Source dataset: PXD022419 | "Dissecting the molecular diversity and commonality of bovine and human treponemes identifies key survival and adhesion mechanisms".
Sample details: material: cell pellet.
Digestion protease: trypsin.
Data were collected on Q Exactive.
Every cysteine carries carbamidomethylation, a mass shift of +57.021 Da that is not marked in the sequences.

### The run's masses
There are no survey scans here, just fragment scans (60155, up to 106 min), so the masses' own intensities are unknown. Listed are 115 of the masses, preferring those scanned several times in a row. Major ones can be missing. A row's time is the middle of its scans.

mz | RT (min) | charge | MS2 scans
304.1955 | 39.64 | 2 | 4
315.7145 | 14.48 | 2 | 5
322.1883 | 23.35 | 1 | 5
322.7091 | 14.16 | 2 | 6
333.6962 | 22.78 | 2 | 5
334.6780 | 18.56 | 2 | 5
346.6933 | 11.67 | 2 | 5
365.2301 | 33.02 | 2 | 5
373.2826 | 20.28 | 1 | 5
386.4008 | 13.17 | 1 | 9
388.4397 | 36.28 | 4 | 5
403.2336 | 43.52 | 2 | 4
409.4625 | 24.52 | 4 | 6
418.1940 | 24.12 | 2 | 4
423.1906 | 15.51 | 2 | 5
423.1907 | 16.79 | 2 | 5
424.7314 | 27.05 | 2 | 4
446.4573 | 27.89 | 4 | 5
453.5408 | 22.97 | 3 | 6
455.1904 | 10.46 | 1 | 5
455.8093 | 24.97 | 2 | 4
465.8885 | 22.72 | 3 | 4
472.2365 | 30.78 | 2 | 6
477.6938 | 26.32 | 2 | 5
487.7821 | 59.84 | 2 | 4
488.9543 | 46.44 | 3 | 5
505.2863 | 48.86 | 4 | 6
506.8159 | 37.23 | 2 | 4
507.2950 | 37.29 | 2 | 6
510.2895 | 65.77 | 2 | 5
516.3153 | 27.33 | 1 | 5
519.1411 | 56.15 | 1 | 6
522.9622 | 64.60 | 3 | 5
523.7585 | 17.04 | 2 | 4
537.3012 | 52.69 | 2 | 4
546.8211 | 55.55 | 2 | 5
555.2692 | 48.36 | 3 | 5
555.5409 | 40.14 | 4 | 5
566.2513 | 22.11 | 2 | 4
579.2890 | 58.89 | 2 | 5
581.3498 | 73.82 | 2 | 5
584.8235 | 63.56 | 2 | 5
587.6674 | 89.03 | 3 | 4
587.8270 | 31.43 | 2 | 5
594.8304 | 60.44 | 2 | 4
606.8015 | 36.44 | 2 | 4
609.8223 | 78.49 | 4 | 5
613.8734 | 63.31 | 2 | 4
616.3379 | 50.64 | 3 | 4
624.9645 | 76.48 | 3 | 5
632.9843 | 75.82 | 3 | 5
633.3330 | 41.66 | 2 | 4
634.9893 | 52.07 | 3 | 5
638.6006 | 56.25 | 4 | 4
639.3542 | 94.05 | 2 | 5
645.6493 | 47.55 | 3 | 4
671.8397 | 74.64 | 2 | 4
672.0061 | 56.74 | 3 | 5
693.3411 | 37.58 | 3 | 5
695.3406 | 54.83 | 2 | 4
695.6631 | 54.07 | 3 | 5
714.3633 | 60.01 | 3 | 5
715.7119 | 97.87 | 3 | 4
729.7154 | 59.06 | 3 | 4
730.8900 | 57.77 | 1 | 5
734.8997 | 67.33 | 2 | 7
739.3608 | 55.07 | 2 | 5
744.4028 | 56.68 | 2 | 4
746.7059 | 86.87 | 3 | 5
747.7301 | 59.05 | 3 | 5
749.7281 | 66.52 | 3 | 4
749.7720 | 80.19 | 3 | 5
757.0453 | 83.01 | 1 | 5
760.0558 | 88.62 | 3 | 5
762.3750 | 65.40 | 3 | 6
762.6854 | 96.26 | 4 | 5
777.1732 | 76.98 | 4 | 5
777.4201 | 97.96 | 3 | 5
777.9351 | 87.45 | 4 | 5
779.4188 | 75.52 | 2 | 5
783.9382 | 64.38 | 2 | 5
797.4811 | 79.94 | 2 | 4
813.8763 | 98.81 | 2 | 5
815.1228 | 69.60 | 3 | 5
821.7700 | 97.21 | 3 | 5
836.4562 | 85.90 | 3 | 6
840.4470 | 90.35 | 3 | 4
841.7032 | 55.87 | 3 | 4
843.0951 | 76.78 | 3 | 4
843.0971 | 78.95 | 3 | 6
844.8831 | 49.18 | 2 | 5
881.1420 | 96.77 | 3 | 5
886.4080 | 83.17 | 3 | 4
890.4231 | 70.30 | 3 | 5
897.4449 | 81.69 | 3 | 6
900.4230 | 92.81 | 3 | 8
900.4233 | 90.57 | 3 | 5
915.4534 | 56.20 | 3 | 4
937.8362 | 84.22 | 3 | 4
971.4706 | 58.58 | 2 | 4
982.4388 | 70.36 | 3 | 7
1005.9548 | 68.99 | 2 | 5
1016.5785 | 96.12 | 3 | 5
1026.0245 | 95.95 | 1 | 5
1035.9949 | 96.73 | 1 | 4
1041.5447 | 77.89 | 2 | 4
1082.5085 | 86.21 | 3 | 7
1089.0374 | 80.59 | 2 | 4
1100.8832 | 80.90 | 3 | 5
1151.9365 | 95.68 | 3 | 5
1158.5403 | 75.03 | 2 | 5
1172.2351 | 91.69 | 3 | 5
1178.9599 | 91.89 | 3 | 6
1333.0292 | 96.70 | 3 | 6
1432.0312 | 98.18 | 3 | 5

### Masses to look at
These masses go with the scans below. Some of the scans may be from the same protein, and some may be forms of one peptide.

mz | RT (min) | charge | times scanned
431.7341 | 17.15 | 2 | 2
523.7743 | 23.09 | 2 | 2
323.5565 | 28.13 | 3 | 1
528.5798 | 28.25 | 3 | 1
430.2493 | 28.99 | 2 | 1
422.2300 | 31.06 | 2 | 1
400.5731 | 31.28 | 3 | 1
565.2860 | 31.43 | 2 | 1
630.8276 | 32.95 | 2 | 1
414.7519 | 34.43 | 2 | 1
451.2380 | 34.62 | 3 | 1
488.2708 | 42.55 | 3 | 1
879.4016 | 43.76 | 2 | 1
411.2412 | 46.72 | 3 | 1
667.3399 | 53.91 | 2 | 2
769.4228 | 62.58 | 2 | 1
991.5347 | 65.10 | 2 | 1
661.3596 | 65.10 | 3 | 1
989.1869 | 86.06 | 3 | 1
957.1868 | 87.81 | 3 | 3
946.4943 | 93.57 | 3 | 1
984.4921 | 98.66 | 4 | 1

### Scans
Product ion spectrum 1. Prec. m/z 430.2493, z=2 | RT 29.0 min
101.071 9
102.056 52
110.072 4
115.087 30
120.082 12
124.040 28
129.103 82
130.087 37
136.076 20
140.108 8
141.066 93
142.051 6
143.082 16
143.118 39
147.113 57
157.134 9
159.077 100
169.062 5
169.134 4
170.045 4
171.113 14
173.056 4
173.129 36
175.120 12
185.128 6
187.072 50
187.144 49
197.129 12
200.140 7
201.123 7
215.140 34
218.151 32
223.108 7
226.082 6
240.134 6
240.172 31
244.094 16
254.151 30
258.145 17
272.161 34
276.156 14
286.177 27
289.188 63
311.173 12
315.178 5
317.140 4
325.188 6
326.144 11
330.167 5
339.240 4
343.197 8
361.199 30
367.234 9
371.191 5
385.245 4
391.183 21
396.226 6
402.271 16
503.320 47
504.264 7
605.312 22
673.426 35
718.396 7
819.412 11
Candidates: {"GEGITIAAK": "99%"}
From: CDP-diacylglycerol--glycerol-3-phosphate 3-phosphatidyltransferase (pgsA, A0AAE6M981, Treponema phagedenis)
Fragment ions:
imm(E) 102.06
y1-18 129.10
y1-17 130.09
y1 147.11
a2 159.08
b2-18 169.06
b2 187.07
y2-18 200.14
y2-17 201.12
y2 218.15
b3-18 226.08
b3 244.09
y3-17 272.16
internal TIA 286.18
y3 289.19
y4-17 385.25
y4 402.27
y5 503.32
y7 673.43
Looks chimeric with: AALTIDEK (2+, m/z 430.74): b2 143.08, y2 276.16, y3 391.18, y4 504.26, y5 605.31, y6 718.40

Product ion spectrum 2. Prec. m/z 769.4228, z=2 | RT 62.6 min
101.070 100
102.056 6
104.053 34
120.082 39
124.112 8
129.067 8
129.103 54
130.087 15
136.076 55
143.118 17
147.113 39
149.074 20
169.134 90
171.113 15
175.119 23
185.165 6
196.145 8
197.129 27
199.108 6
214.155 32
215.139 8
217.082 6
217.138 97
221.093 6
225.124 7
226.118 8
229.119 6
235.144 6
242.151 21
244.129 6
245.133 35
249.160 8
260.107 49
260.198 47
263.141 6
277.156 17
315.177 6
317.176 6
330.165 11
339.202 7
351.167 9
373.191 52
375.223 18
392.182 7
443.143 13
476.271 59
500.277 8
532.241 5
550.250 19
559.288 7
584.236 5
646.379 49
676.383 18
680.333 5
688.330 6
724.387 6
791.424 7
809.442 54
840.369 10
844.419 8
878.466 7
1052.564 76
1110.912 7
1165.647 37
Candidates: {"IMQLGSVYGITDLK": "99%"}
From: Uncharacterized protein (FUT82_15990, A0AAE6IWL3, Treponema phagedenis)
Fragment ions:
imm(Q) 101.07
imm(M) 104.05
y1-18 129.10
y1-17 130.09
imm(Y) 136.08
internal LG-28 143.12
y1 147.11
internal LG 171.11
internal IT-18 197.13
internal QL-28 214.16
internal IT 215.14
internal TD 217.08
a2 217.14
internal YG 221.09
internal GSV-18 226.12
internal DL 229.12
internal VY-28 235.14
internal QL 242.15
internal GSV 244.13
b2 245.13
internal MQ 260.11
y2 260.20
internal VY 263.14
internal ITD 330.17
b3 373.19
y3 375.22
y4 476.27
y6 646.38
y7-18 791.42
y7 809.44
y10 1052.56
y11 1165.65

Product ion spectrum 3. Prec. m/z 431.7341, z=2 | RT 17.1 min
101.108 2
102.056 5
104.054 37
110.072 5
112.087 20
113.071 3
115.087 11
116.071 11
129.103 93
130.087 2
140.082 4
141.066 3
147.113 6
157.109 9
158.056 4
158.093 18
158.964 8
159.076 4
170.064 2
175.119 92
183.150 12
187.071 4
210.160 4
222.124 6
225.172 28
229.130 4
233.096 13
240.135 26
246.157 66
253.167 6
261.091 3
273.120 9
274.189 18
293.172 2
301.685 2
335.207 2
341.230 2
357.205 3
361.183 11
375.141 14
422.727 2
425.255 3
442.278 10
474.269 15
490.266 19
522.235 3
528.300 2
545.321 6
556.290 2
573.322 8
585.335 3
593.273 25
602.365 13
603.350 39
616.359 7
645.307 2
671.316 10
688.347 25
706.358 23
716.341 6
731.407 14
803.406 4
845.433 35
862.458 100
Candidates: {"RIATMDR": "90%", "RLATMDR": "10%"}
From: Flagellar motor switch protein FliG (fliG, A0A0B7GV22, Treponema phagedenis)
Fragment ions, assuming the first:
imm(M) 104.05
imm(R-17) 112.09
y1-18 157.11
y1-17 158.09
y1 175.12
b2-17 253.17
y2-17 273.12
b3 341.23
precursor-18(2+) 422.73
b4-17 425.26
b4 442.28
y4 522.24
a5 545.32
b5-17 556.29
b5 573.32
y5 593.27
b6-17 671.32
b6 688.35
y6 706.36
precursor 862.46

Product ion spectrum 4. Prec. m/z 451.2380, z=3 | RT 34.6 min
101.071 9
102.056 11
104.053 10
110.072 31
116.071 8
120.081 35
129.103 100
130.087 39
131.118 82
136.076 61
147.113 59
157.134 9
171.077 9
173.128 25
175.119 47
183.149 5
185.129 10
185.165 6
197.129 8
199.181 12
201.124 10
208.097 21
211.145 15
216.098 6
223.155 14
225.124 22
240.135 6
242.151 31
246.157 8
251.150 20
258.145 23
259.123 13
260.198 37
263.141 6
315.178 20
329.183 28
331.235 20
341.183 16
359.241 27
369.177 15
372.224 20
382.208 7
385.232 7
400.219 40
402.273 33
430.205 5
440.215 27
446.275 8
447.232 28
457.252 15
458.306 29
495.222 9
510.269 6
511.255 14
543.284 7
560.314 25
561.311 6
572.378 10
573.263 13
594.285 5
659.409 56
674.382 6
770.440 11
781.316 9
Candidates: {"HLEDNGDIVIAR": "99%"}
From: Flagellar motor switch protein FliG (fliG, A0A0B7GV22, Treponema phagedenis)
Fragment ions:
imm(E) 102.06
imm(H) 110.07
y1 175.12
a2 223.16
y2 246.16
b2 251.15
y3 359.24
y7(2+) 372.22
y4 458.31
b4 495.22
b7 781.32
Looks chimeric with: LQSGIAALK (2+, m/z 450.78): y1 147.11, b2 242.15, y2 260.20, b3 329.18, y3 331.24, y4 402.27, y6 572.38, y7 659.41

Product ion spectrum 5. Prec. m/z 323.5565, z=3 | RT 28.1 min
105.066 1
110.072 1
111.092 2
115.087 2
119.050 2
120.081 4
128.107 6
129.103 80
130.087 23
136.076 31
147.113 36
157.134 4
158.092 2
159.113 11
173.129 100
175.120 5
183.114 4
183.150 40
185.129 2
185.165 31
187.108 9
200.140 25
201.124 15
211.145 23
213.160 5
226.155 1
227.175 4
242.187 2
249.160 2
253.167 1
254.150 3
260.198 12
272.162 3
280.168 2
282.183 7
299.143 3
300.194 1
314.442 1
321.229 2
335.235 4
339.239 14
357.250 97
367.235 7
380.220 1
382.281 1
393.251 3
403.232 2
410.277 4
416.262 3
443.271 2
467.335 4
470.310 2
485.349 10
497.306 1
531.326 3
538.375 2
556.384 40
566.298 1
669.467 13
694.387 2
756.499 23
Candidates: {"IVSIAKPIK": "99%"}
From: PTS beta-glucoside transporter subunit EIIBCA (FUT82_07755, A0AAE6ITI3, Treponema phagedenis)
Fragment ions:
y1-18 129.10
y1-17 130.09
y1 147.11
internal IA-28 157.13
internal VS-28 159.11
internal SI-28 173.13
internal SI-18 183.11
internal PI-28 183.15
internal IA 185.13
a2 185.17
internal VS 187.11
internal AK 200.14
internal SI 201.12
internal PI 211.15
b2 213.16
internal KP 226.16
y2-18 242.19
internal SIA-18 254.15
y2 260.20
internal SIA 272.16
b3-18 282.18
b3 300.19
y6(2+) 335.24
y3-18 339.24
y3 357.25
internal IAKP 410.28
y4-18 467.34
y4 485.35
y5 556.38
y6 669.47
y7 756.50

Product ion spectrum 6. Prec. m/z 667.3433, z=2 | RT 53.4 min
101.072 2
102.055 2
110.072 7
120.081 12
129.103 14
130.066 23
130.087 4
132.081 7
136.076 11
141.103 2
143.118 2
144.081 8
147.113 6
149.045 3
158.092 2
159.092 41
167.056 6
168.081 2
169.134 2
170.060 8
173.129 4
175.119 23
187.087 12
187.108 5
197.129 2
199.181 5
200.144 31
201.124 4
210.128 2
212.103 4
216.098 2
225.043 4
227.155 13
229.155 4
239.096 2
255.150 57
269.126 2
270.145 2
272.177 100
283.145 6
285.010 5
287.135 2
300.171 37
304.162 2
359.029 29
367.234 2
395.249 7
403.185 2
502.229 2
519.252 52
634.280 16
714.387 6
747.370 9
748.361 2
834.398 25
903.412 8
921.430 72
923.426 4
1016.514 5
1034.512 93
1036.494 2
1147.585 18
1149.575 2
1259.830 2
Candidates: {"WLISSIDSQER": "99%"}
From: Uncharacterized protein (FUT82_15990, A0AAE6IWL3, Treponema phagedenis)
Fragment ions:
imm(Q) 101.07
imm(E) 102.06
y1-17 158.09
imm(W) 159.09
internal IS-28 173.13
y1 175.12
internal IS 201.12
internal SQ 216.10
a2 272.18
y2-17 287.14
b2 300.17
y2 304.16
b3-18 395.25
internal SSID 403.19
y4-17 502.23
y4 519.25
y5 634.28
y6 747.37
y7 834.40
y8-18 903.41
y8 921.43
y9 1034.51

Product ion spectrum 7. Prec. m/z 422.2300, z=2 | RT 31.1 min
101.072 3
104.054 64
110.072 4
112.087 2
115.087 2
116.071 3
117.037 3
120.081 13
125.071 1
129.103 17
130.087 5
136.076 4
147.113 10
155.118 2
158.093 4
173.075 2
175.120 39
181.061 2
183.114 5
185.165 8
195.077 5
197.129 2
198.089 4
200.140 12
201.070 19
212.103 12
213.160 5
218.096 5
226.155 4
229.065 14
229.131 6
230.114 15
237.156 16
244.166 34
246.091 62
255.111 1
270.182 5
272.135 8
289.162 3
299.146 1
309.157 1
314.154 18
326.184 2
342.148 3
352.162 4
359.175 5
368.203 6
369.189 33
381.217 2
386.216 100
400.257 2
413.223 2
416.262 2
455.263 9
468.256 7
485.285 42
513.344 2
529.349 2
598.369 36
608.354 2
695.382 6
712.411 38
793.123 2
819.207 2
Candidates: {"MNIVPNR": "99%"}
From: Uncharacterized protein (FUT82_16470, A0A0B7GZE9, Treponema phagedenis)
Fragment ions:
imm(M) 104.05
imm(R-17) 112.09
y1-17 158.09
y1 175.12
internal IV-28 185.17
internal VP 197.13
internal PN 212.10
internal IV 213.16
a2 218.10
b2-17 229.07
b2 246.09
y2-17 272.14
y2 289.16
b3-17 342.15
b3 359.18
y3-18 368.20
y3-17 369.19
y3 386.22
precursor-18(2+) 413.22
y4-17 468.26
y4 485.29
y5 598.37
y6-17 695.38
y6 712.41

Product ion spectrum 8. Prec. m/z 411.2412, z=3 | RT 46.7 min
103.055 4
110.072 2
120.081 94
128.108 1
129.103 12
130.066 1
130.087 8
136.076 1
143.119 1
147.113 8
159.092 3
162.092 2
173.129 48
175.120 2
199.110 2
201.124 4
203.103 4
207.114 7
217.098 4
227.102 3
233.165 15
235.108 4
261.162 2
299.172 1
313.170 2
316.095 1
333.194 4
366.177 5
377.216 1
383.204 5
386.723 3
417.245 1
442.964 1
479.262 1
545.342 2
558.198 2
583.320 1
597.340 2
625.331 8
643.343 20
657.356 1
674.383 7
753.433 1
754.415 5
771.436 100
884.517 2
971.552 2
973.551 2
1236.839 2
Candidates: {"LFSLPERLEK": "99%"}
From: Uncharacterized protein (FUT82_15990, A0AAE6IWL3, Treponema phagedenis)
Fragment ions:
imm(F) 120.08
y1-18 129.10
y2-17(2+) 130.07
y1-17 130.09
y1 147.11
internal SL-28 173.13
internal PE-28 199.11
internal SL 201.12
internal FS-28 207.11
internal FS-18 217.10
internal PE 227.10
a2 233.17
internal FS 235.11
b2 261.16
y6-18(2+) 377.22
internal PER 383.20
y4 545.34
internal PERLE 625.33
y5-17 657.36
y5 674.38
y6-18 753.43
y6-17 754.42
y6 771.44
y7 884.52
y8 971.55

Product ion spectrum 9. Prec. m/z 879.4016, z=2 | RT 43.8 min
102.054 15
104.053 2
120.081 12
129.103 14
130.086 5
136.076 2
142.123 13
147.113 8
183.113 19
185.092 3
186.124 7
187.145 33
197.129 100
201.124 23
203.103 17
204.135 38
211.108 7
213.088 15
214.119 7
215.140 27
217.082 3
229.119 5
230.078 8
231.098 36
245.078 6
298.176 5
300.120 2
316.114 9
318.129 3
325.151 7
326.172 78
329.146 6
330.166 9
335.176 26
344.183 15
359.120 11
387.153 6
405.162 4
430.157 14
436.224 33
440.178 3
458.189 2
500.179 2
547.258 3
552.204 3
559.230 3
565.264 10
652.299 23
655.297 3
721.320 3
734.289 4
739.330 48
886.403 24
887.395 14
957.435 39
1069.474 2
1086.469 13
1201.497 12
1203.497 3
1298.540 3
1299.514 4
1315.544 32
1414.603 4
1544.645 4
Candidates: {"ITEVNDEAFSSETMGK": "99%"}
From: PTS beta-glucoside transporter subunit EIIBCA (FUT82_07755, A0AAE6ITI3, Treponema phagedenis)
Fragment ions:
imm(E) 102.05
imm(M) 104.05
imm(F) 120.08
y1-18 129.10
y1-17 130.09
y1 147.11
y2-18 186.12
a2 187.15
b2-18 197.13
internal EV-28 201.12
internal TE-28 203.10
y2 204.14
internal EV-18 211.11
internal TE-18 213.09
internal VN 214.12
b2 215.14
internal SE 217.08
internal EV 229.12
internal ND 230.08
internal TE 231.10
internal DE 245.08
internal SET-18 300.12
internal DEA 316.11
internal SET 318.13
b3-18 326.17
internal VND 329.15
internal TEV 330.17
y3 335.18
b3 344.18
internal NDE 359.12
internal SSET 405.16
internal NDEA 430.16
y4 436.22
internal EVND 458.19
y5-18 547.26
y5 565.26
y6 652.30
b6-17 655.30
y7-18 721.32
y7 739.33
y8 886.40
y9 957.44
y10 1086.47
y11 1201.50
y12 1315.54
y13 1414.60

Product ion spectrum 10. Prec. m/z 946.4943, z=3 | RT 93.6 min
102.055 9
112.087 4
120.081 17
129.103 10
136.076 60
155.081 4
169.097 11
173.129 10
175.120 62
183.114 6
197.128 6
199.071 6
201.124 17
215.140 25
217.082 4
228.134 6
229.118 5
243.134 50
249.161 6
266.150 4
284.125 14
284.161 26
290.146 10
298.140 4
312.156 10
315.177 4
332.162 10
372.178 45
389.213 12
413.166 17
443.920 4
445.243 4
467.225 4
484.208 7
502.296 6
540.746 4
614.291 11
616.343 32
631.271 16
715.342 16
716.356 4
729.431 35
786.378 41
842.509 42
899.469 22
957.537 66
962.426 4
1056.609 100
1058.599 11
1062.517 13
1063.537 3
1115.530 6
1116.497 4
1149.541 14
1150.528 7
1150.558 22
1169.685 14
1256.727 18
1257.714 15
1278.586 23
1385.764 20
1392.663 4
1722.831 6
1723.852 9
Candidates: {"LSTLSSEDYTAAGGVESIVDILNLVDR": "90%"}
From: Flagellar motor switch protein FliG (fliG, A0A0B7GV22, Treponema phagedenis)
Fragment ions:
imm(E) 102.06
imm(R-17) 112.09
imm(Y) 136.08
a2 173.13
y1 175.12
b2-18 183.11
internal TL-18 197.13
internal SE-18 199.07
b2 201.12
internal TL 215.14
internal SE 217.08
internal LN 228.13
internal VE 229.12
b3-18 284.16
y2 290.15
y3 389.21
b5 502.30
y5 616.34
y6 729.43
y7 842.51
y8 957.54
y9 1056.61
b11-18 1150.53
y10 1169.69
y11 1256.73
b13-18 1278.59
y12 1385.76
Looks chimeric with: LEEIPGEEAFPAYLESYIATFYER (3+, m/z 946.46): b2 243.13, b3 372.18, y3 467.23, y4 614.29, y5 715.34, y6 786.38, y7 899.47, b10 1115.53, y14 1722.83

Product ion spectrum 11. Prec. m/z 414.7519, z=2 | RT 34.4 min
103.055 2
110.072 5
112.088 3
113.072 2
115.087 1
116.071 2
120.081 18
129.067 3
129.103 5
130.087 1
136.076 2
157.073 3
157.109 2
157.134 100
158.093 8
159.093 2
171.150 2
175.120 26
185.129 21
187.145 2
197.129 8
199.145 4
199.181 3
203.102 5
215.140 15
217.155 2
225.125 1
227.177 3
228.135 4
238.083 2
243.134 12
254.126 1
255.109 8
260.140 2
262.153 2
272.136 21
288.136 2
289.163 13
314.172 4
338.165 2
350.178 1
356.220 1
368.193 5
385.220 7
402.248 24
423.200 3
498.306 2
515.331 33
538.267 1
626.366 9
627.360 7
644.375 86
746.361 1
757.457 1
Candidates: {"AIEIINR": "98%"}
From: Flagellar motor switch protein FliG (fliG, A0A0B7GV22, Treponema phagedenis)
Fragment ions:
imm(R-17) 112.09
y1-18 157.11
a2 157.13
y1-17 158.09
y1 175.12
b2 185.13
internal II-28 199.18
internal IE-28 215.14
internal IE-18 225.13
internal II 227.18
internal IN 228.14
internal IE 243.13
y2-17 272.14
y2 289.16
b3 314.17
internal IEI 356.22
y3-17 385.22
y3 402.25
y4-17 498.31
y4 515.33
y5-18 626.37
y5 644.38
y6 757.46

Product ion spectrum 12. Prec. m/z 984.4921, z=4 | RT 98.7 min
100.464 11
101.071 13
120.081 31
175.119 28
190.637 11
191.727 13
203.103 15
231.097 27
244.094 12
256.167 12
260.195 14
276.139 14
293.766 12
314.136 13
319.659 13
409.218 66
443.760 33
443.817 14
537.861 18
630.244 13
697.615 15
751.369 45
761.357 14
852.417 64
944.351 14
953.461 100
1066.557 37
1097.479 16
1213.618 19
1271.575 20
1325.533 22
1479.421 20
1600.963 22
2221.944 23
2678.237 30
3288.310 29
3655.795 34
Candidates: {"TETIDSELKDAVLQEFQDLMVAQNFITTGGIDYAR selected as M+3": "55%"}
From: Flagellar motor switch protein FliG (fliG, A0A0B7GV22, Treponema phagedenis), if the peptide is right
Fragment ions:
imm(Q) 101.07
imm(F) 120.08
y1 175.12
a2 203.10
b2 231.10
internal QD 244.09
b3-18 314.14
y3 409.22
y7 751.37
y8 852.42
y9 953.46
y10 1066.56
y11 1213.62

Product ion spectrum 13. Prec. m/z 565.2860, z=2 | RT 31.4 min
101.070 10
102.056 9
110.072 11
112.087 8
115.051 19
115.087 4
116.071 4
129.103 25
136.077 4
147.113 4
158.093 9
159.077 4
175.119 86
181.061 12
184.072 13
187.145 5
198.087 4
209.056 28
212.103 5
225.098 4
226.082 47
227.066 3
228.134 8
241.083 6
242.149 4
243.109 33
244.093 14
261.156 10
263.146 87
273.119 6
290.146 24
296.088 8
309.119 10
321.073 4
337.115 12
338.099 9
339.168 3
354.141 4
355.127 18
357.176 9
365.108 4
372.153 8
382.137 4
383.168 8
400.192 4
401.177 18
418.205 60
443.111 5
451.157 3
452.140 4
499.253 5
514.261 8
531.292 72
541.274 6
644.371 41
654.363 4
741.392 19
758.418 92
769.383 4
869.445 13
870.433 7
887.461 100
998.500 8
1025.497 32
Candidates: {"NQENLLQDR": "99%"}
From: Uncharacterized protein (FUT82_15990, A0AAE6IWL3, Treponema phagedenis)
Fragment ions:
imm(Q) 101.07
imm(E) 102.06
imm(R-17) 112.09
y1-17 158.09
y1 175.12
b2-18 225.10
b2-17 226.08
internal NL 228.13
internal LQ 242.15
b2 243.11
internal EN 244.09
y2-17 273.12
y2 290.15
internal ENL-18 339.17
b3-18 354.14
b3-17 355.13
internal ENL 357.18
b3 372.15
y3-18 400.19
y3-17 401.18
y3 418.21
y8-18(2+) 499.25
y4-17 514.26
y4 531.29
y5 644.37
y6-17 741.39
y6 758.42
y7-18 869.45
y7-17 870.43
y7 887.46
y8-17 998.50

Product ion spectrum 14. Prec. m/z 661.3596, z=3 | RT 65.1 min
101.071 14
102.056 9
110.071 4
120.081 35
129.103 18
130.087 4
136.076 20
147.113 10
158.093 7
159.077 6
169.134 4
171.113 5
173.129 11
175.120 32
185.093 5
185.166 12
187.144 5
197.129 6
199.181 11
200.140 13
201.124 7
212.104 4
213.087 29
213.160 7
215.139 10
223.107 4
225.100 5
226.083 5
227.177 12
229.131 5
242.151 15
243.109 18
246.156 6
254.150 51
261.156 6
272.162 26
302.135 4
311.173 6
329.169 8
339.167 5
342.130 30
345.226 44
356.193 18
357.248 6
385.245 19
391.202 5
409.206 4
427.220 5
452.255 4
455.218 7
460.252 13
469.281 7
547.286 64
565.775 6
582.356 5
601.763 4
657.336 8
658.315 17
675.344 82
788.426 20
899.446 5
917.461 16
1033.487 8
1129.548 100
Candidates: {"ASIILQNLPDEIQSDVAR": "99%"}
From: Flagellar motor switch protein FliG (fliG, A0A0B7GV22, Treponema phagedenis)
Fragment ions:
imm(Q) 101.07
imm(E) 102.06
y1-17 158.09
b2 159.08
internal VA 171.11
internal SI-28 173.13
y1 175.12
internal PD-28 185.09
internal II-28 199.18
internal SI 201.12
internal PD 213.09
internal II 227.18
y2-17 229.13
internal LQ 242.15
internal QN 243.11
y2 246.16
b3-18 254.15
b3 272.16
internal SDV 302.14
y6-18(2+) 329.17
internal PDE 342.13
y3 345.23
internal LQN 356.19
a4 357.25
b4 385.25
internal LPDE 455.22
y4 460.25
internal ILQN 469.28
y5 547.29
y6-18 657.34
y6-17 658.32
y6 675.34
y7 788.43
y8 917.46
y10 1129.55

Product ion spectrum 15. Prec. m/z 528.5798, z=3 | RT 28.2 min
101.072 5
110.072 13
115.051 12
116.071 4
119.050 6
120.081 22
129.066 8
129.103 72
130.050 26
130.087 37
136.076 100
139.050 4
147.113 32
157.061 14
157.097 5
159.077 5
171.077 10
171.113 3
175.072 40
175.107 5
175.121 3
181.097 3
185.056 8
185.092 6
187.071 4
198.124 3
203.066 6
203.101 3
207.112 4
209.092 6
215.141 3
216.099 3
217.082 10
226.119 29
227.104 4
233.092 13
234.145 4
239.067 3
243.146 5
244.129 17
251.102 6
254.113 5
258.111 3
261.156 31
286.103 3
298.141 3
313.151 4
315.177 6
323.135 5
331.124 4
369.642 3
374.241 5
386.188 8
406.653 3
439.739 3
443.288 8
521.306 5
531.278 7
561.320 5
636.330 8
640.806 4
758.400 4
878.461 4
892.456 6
Candidates: {"DSTTDADNKDFINK": "99%"}
From: PTS beta-glucoside transporter subunit EIIBCA (FUT82_07755, A0AAE6ITI3, Treponema phagedenis)
Fragment ions:
imm(F) 120.08
y1-18 129.10
y1-17 130.09
y1 147.11
a2 175.07
b2-18 185.06
b2 203.07
y2-18 243.15
y2-17 244.13
y2 261.16
b3-18 286.10
y3 374.24
y7(2+) 439.74
y4 521.31
y5 636.33
y11(2+) 640.81
y7 878.46

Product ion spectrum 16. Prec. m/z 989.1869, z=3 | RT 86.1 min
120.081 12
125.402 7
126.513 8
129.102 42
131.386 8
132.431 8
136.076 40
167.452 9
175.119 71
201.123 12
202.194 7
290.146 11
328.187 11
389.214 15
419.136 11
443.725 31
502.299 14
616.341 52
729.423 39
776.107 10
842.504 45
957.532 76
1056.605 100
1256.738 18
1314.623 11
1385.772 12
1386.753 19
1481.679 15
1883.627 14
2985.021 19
Against scan 10, this peptide measures about 128.08 Da heavier. The peaks in common include scan 10's y2, y3, y5, y6, y7, y8, y9 and y12.
Candidates: {"KLSTLSSEDYTAAGGVESIVDILNLVDR": "90%"}
From: Flagellar motor switch protein FliG (fliG, A0A0B7GV22, Treponema phagedenis)
Fragment ions:
imm(Y) 136.08
y1 175.12
internal LS 201.12
y2 290.15
internal IVD 328.19
y3 389.21
y4 502.30
y5 616.34
y6 729.42
y7 842.50
y8 957.53
y9 1056.61
y12 1385.77

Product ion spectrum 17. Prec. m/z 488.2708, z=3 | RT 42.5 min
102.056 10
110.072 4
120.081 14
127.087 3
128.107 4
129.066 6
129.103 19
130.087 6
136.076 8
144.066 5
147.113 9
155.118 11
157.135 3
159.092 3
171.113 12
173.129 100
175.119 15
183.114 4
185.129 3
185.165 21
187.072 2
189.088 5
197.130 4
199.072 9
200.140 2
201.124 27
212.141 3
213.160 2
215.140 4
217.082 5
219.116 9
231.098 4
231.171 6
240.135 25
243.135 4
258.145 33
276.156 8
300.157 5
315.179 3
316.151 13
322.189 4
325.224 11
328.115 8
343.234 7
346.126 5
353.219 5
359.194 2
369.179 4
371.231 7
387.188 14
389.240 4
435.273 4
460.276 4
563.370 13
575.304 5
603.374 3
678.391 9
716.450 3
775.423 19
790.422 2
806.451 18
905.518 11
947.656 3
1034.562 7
Candidates: {"IVDTEVQDKIFR": "99%"}
From: Flagellar motor switch protein FliG (fliG, A0A0B7GV22, Treponema phagedenis)
Fragment ions:
imm(E) 102.06
imm(F) 120.08
y1 175.12
a2 185.17
b2 213.16
y2 322.19
y3 435.27
y4 563.37
y5 678.39
y6 806.45
y7 905.52
y8 1034.56
Looks chimeric with: SLSIDAIEK (2+, m/z 488.27): y1 147.11, b2 201.12, y2 276.16, y3 389.24, y4 460.28, y5 575.30, y7 775.42

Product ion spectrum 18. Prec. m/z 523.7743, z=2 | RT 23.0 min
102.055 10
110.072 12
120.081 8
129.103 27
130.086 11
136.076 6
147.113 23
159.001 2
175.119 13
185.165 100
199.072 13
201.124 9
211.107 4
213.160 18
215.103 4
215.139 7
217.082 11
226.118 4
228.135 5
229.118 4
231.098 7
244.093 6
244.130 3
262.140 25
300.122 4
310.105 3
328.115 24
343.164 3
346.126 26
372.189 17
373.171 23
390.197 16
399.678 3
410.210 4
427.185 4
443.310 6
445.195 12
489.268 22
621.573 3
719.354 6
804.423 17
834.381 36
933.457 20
Compared with scan 17, the neutral mass is about 416.26 Da lighter. Shared peaks include scan 17's b2. Shifted by that mass: scan 17's y4 to 147.11 (y1 here), y5 to 262.14 (y2 here), y6 to 390.20 (y3 here), y7 to 489.27 (y4 here).
Candidates: {"IVDTEVQDK": "99%"}
From: Flagellar motor switch protein FliG (fliG, A0A0B7GV22, Treponema phagedenis)
Fragment ions:
imm(E) 102.06
y1-18 129.10
y1-17 130.09
y1 147.11
a2 185.17
internal DT-18 199.07
internal EV-28 201.12
internal EV-18 211.11
b2 213.16
internal VD 215.10
internal DT 217.08
internal VQ 228.14
internal EV 229.12
internal TE 231.10
internal QD 244.09
y2-18 244.13
y2 262.14
internal DTE-18 328.12
internal VQD 343.16
internal DTE 346.13
y3-18 372.19
y3-17 373.17
y3 390.20
internal VDTE 445.20
y4 489.27
y6 719.35
y7 834.38
y8 933.46

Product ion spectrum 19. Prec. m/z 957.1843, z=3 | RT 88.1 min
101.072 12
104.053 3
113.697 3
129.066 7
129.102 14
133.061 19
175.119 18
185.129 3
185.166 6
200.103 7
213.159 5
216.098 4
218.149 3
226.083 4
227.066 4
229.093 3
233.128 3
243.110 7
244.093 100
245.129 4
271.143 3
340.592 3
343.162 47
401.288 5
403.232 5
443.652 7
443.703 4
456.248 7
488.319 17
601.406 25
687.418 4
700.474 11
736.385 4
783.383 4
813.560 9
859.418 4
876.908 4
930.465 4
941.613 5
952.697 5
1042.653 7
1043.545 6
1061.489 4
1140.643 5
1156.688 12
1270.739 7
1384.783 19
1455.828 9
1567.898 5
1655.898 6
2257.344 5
Candidates: no reliable match

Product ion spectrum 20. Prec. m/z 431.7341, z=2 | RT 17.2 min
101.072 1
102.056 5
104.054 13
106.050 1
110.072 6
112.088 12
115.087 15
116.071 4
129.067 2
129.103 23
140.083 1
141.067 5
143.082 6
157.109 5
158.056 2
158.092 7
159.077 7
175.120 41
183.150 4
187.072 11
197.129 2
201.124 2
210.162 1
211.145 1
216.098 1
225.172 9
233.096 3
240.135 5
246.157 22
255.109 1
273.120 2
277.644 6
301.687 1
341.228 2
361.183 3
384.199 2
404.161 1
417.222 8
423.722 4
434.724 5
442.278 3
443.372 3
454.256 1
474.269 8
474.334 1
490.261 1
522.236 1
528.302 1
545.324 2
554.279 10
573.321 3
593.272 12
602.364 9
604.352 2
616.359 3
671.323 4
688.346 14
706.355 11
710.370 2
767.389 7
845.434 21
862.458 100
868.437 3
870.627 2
Same precursor as scan 3 and at about the same time. The peaks in common include that scan's b3, b4, b5, b6, y1, y4, y5 and y6.
Candidates: {"RIATMDR": "90%", "RLATMDR": "10%"}
From: Flagellar motor switch protein FliG (fliG, A0A0B7GV22, Treponema phagedenis)
Fragment ions, assuming the first:
imm(M) 104.05
imm(R-17) 112.09
y1-18 157.11
y1-17 158.09
y1 175.12
y2-17 273.12
b3 341.23
y3-17 404.16
b4 442.28
y4 522.24
a5 545.32
b5 573.32
y5 593.27
b6-17 671.32
b6 688.35
y6 706.36
precursor 862.46

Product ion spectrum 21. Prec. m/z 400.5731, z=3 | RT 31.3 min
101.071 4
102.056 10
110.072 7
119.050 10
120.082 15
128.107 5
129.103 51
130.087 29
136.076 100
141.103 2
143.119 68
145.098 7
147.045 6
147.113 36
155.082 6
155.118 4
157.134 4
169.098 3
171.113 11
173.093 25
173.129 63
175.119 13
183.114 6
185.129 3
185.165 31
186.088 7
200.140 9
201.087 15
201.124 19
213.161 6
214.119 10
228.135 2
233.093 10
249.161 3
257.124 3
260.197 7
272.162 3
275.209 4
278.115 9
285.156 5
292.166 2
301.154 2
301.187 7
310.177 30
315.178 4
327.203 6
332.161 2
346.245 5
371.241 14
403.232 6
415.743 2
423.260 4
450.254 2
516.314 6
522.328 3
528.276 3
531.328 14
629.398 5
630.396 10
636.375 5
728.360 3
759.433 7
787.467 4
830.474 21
Candidates: {"LVAEDGKNILK": "90%"}
From: Uncharacterized protein (FUT82_15990, A0AAE6IWL3, Treponema phagedenis)
Fragment ions:
imm(E) 102.06
y1-18 129.10
y1-17 130.09
y1 147.11
a2 185.17
b2 213.16
y2 260.20
y8-17(2+) 450.25
b5 528.28
y7 787.47
Looks chimeric with: GLSIAEVGQAKK (3+, m/z 400.91): b2 171.11, y2 275.21, y3 346.25, y5 531.33, y6 630.40, y8 830.47

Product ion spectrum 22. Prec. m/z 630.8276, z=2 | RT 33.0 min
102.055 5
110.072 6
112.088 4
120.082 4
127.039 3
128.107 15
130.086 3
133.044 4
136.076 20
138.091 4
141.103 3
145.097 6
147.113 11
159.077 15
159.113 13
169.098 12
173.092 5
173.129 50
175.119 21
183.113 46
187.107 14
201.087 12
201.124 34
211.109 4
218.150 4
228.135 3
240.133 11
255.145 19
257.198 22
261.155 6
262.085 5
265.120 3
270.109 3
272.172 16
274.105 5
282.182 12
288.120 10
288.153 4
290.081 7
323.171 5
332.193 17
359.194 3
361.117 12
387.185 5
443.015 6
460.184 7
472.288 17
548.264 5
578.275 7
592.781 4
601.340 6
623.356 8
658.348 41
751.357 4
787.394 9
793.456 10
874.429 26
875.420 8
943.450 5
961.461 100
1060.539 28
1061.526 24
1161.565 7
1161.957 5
Candidates: {"VTVKQEEEGNK": "65%"}
From: Cytidylate kinase (SAMN04487775_10614, A0A1I3L3J6, Treponema bryantii), if the peptide is right
Fragment ions:
imm(E) 102.06
y1-17 130.09
y1 147.11
a2 173.13
b2-18 183.11
b2 201.12
y2 261.16
b3-18 282.18
y8-18 943.45
y8 961.46
y9 1060.54
y10 1161.57

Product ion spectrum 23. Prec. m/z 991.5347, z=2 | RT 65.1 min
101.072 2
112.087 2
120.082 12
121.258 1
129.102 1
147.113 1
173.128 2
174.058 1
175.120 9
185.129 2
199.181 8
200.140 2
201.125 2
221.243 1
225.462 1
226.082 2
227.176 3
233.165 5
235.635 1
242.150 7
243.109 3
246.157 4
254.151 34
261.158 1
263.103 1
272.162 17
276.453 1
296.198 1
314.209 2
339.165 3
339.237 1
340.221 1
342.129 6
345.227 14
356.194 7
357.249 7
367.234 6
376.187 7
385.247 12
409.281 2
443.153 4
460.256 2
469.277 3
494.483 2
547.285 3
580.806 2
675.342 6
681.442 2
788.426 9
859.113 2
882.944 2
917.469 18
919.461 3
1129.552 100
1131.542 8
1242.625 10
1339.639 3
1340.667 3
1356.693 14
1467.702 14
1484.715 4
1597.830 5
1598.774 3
The same neutral mass as scan 14, at another charge and at about the same time. Recurring here: that scan's y2, y3, y4, y5, y6, y7, y8 and y10.
Candidates: {"ASIILQNLPDEIQSDVAR": "99%"}
From: Flagellar motor switch protein FliG (fliG, A0A0B7GV22, Treponema phagedenis)
Fragment ions:
imm(Q) 101.07
imm(R-17) 112.09
internal SI-28 173.13
y1 175.12
internal II-28 199.18
internal SI 201.13
internal II 227.18
internal LQ 242.15
internal QN 243.11
y2 246.16
b3-18 254.15
b3 272.16
internal SII-18 296.20
internal SII 314.21
internal PDE 342.13
y3 345.23
internal LQN 356.19
a4 357.25
b4-18 367.23
b4 385.25
y4 460.26
internal ILQN 469.28
y5 547.29
y6 675.34
y7 788.43
y8 917.47
y10 1129.55
y11 1242.63
y12-17 1339.64
y12 1356.69
y13-17 1467.70
y13 1484.72
y14 1597.83

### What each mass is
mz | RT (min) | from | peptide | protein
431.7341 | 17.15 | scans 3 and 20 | RIATMDR | fliG
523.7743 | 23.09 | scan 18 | IVDTEVQDK | fliG
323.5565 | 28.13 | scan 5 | IVSIAKPIK | PTS beta-glucoside transporter subunit EIIBCA (A0AAE6ITI3)
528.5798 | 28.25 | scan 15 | DSTTDADNKDFINK | PTS beta-glucoside transporter subunit EIIBCA (A0AAE6ITI3)
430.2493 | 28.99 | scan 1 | GEGITIAAK | pgsA
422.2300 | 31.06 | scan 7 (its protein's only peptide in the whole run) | MNIVPNR | Uncharacterized protein (A0A0B7GZE9) (rests on one peptide)
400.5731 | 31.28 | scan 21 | LVAEDGKNILK | Uncharacterized protein (A0AAE6IWL3)
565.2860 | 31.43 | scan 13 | NQENLLQDR | Uncharacterized protein (A0AAE6IWL3)
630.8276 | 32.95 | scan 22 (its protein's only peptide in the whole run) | VTVKQEEEGNK (uncertain) | Cytidylate kinase (A0A1I3L3J6), if the peptide is right (rests on one peptide)
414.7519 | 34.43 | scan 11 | AIEIINR | fliG
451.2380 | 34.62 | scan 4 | HLEDNGDIVIAR | fliG
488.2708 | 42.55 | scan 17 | IVDTEVQDKIFR | fliG
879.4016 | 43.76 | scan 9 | ITEVNDEAFSSETMGK | PTS beta-glucoside transporter subunit EIIBCA (A0AAE6ITI3)
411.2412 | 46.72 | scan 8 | LFSLPERLEK | Uncharacterized protein (A0AAE6IWL3)
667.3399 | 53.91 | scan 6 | WLISSIDSQER | Uncharacterized protein (A0AAE6IWL3)
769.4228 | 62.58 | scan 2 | IMQLGSVYGITDLK | Uncharacterized protein (A0AAE6IWL3)
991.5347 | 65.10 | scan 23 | ASIILQNLPDEIQSDVAR | fliG
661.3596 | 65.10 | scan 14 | ASIILQNLPDEIQSDVAR | fliG
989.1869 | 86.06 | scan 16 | KLSTLSSEDYTAAGGVESIVDILNLVDR | fliG
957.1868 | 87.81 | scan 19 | not assigned | -
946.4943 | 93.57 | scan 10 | LSTLSSEDYTAAGGVESIVDILNLVDR | fliG
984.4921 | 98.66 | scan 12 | TETIDSELKDAVLQEFQDLMVAQNFITTGGIDYAR selected as M+3 (uncertain) | fliG, if the peptide is right

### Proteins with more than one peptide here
- Scans 2, 6, 8, 13 and 21: 5 peptides of Uncharacterized protein (FUT82_15990, A0AAE6IWL3, Treponema phagedenis). These scans cover residues 271-289, 438-451 and 517-538 of its 551 residues.
- Scans 3, 4, 10, 11, 14, 16, 17, 18, 20 and 23: 8 peptides of Flagellar motor switch protein FliG (fliG, A0A0B7GV22, Treponema phagedenis). These scans cover residues 110-116, 161-185, 201-228, 285-296 and 334-345 of its 353 residues. Scan 12 may belong here too.
- Scans 5, 9 and 15: 3 peptides of PTS beta-glucoside transporter subunit EIIBCA (FUT82_07755, A0AAE6ITI3, Treponema phagedenis). These scans cover residues 452-465, 484-492 and 498-513 of its 628 residues.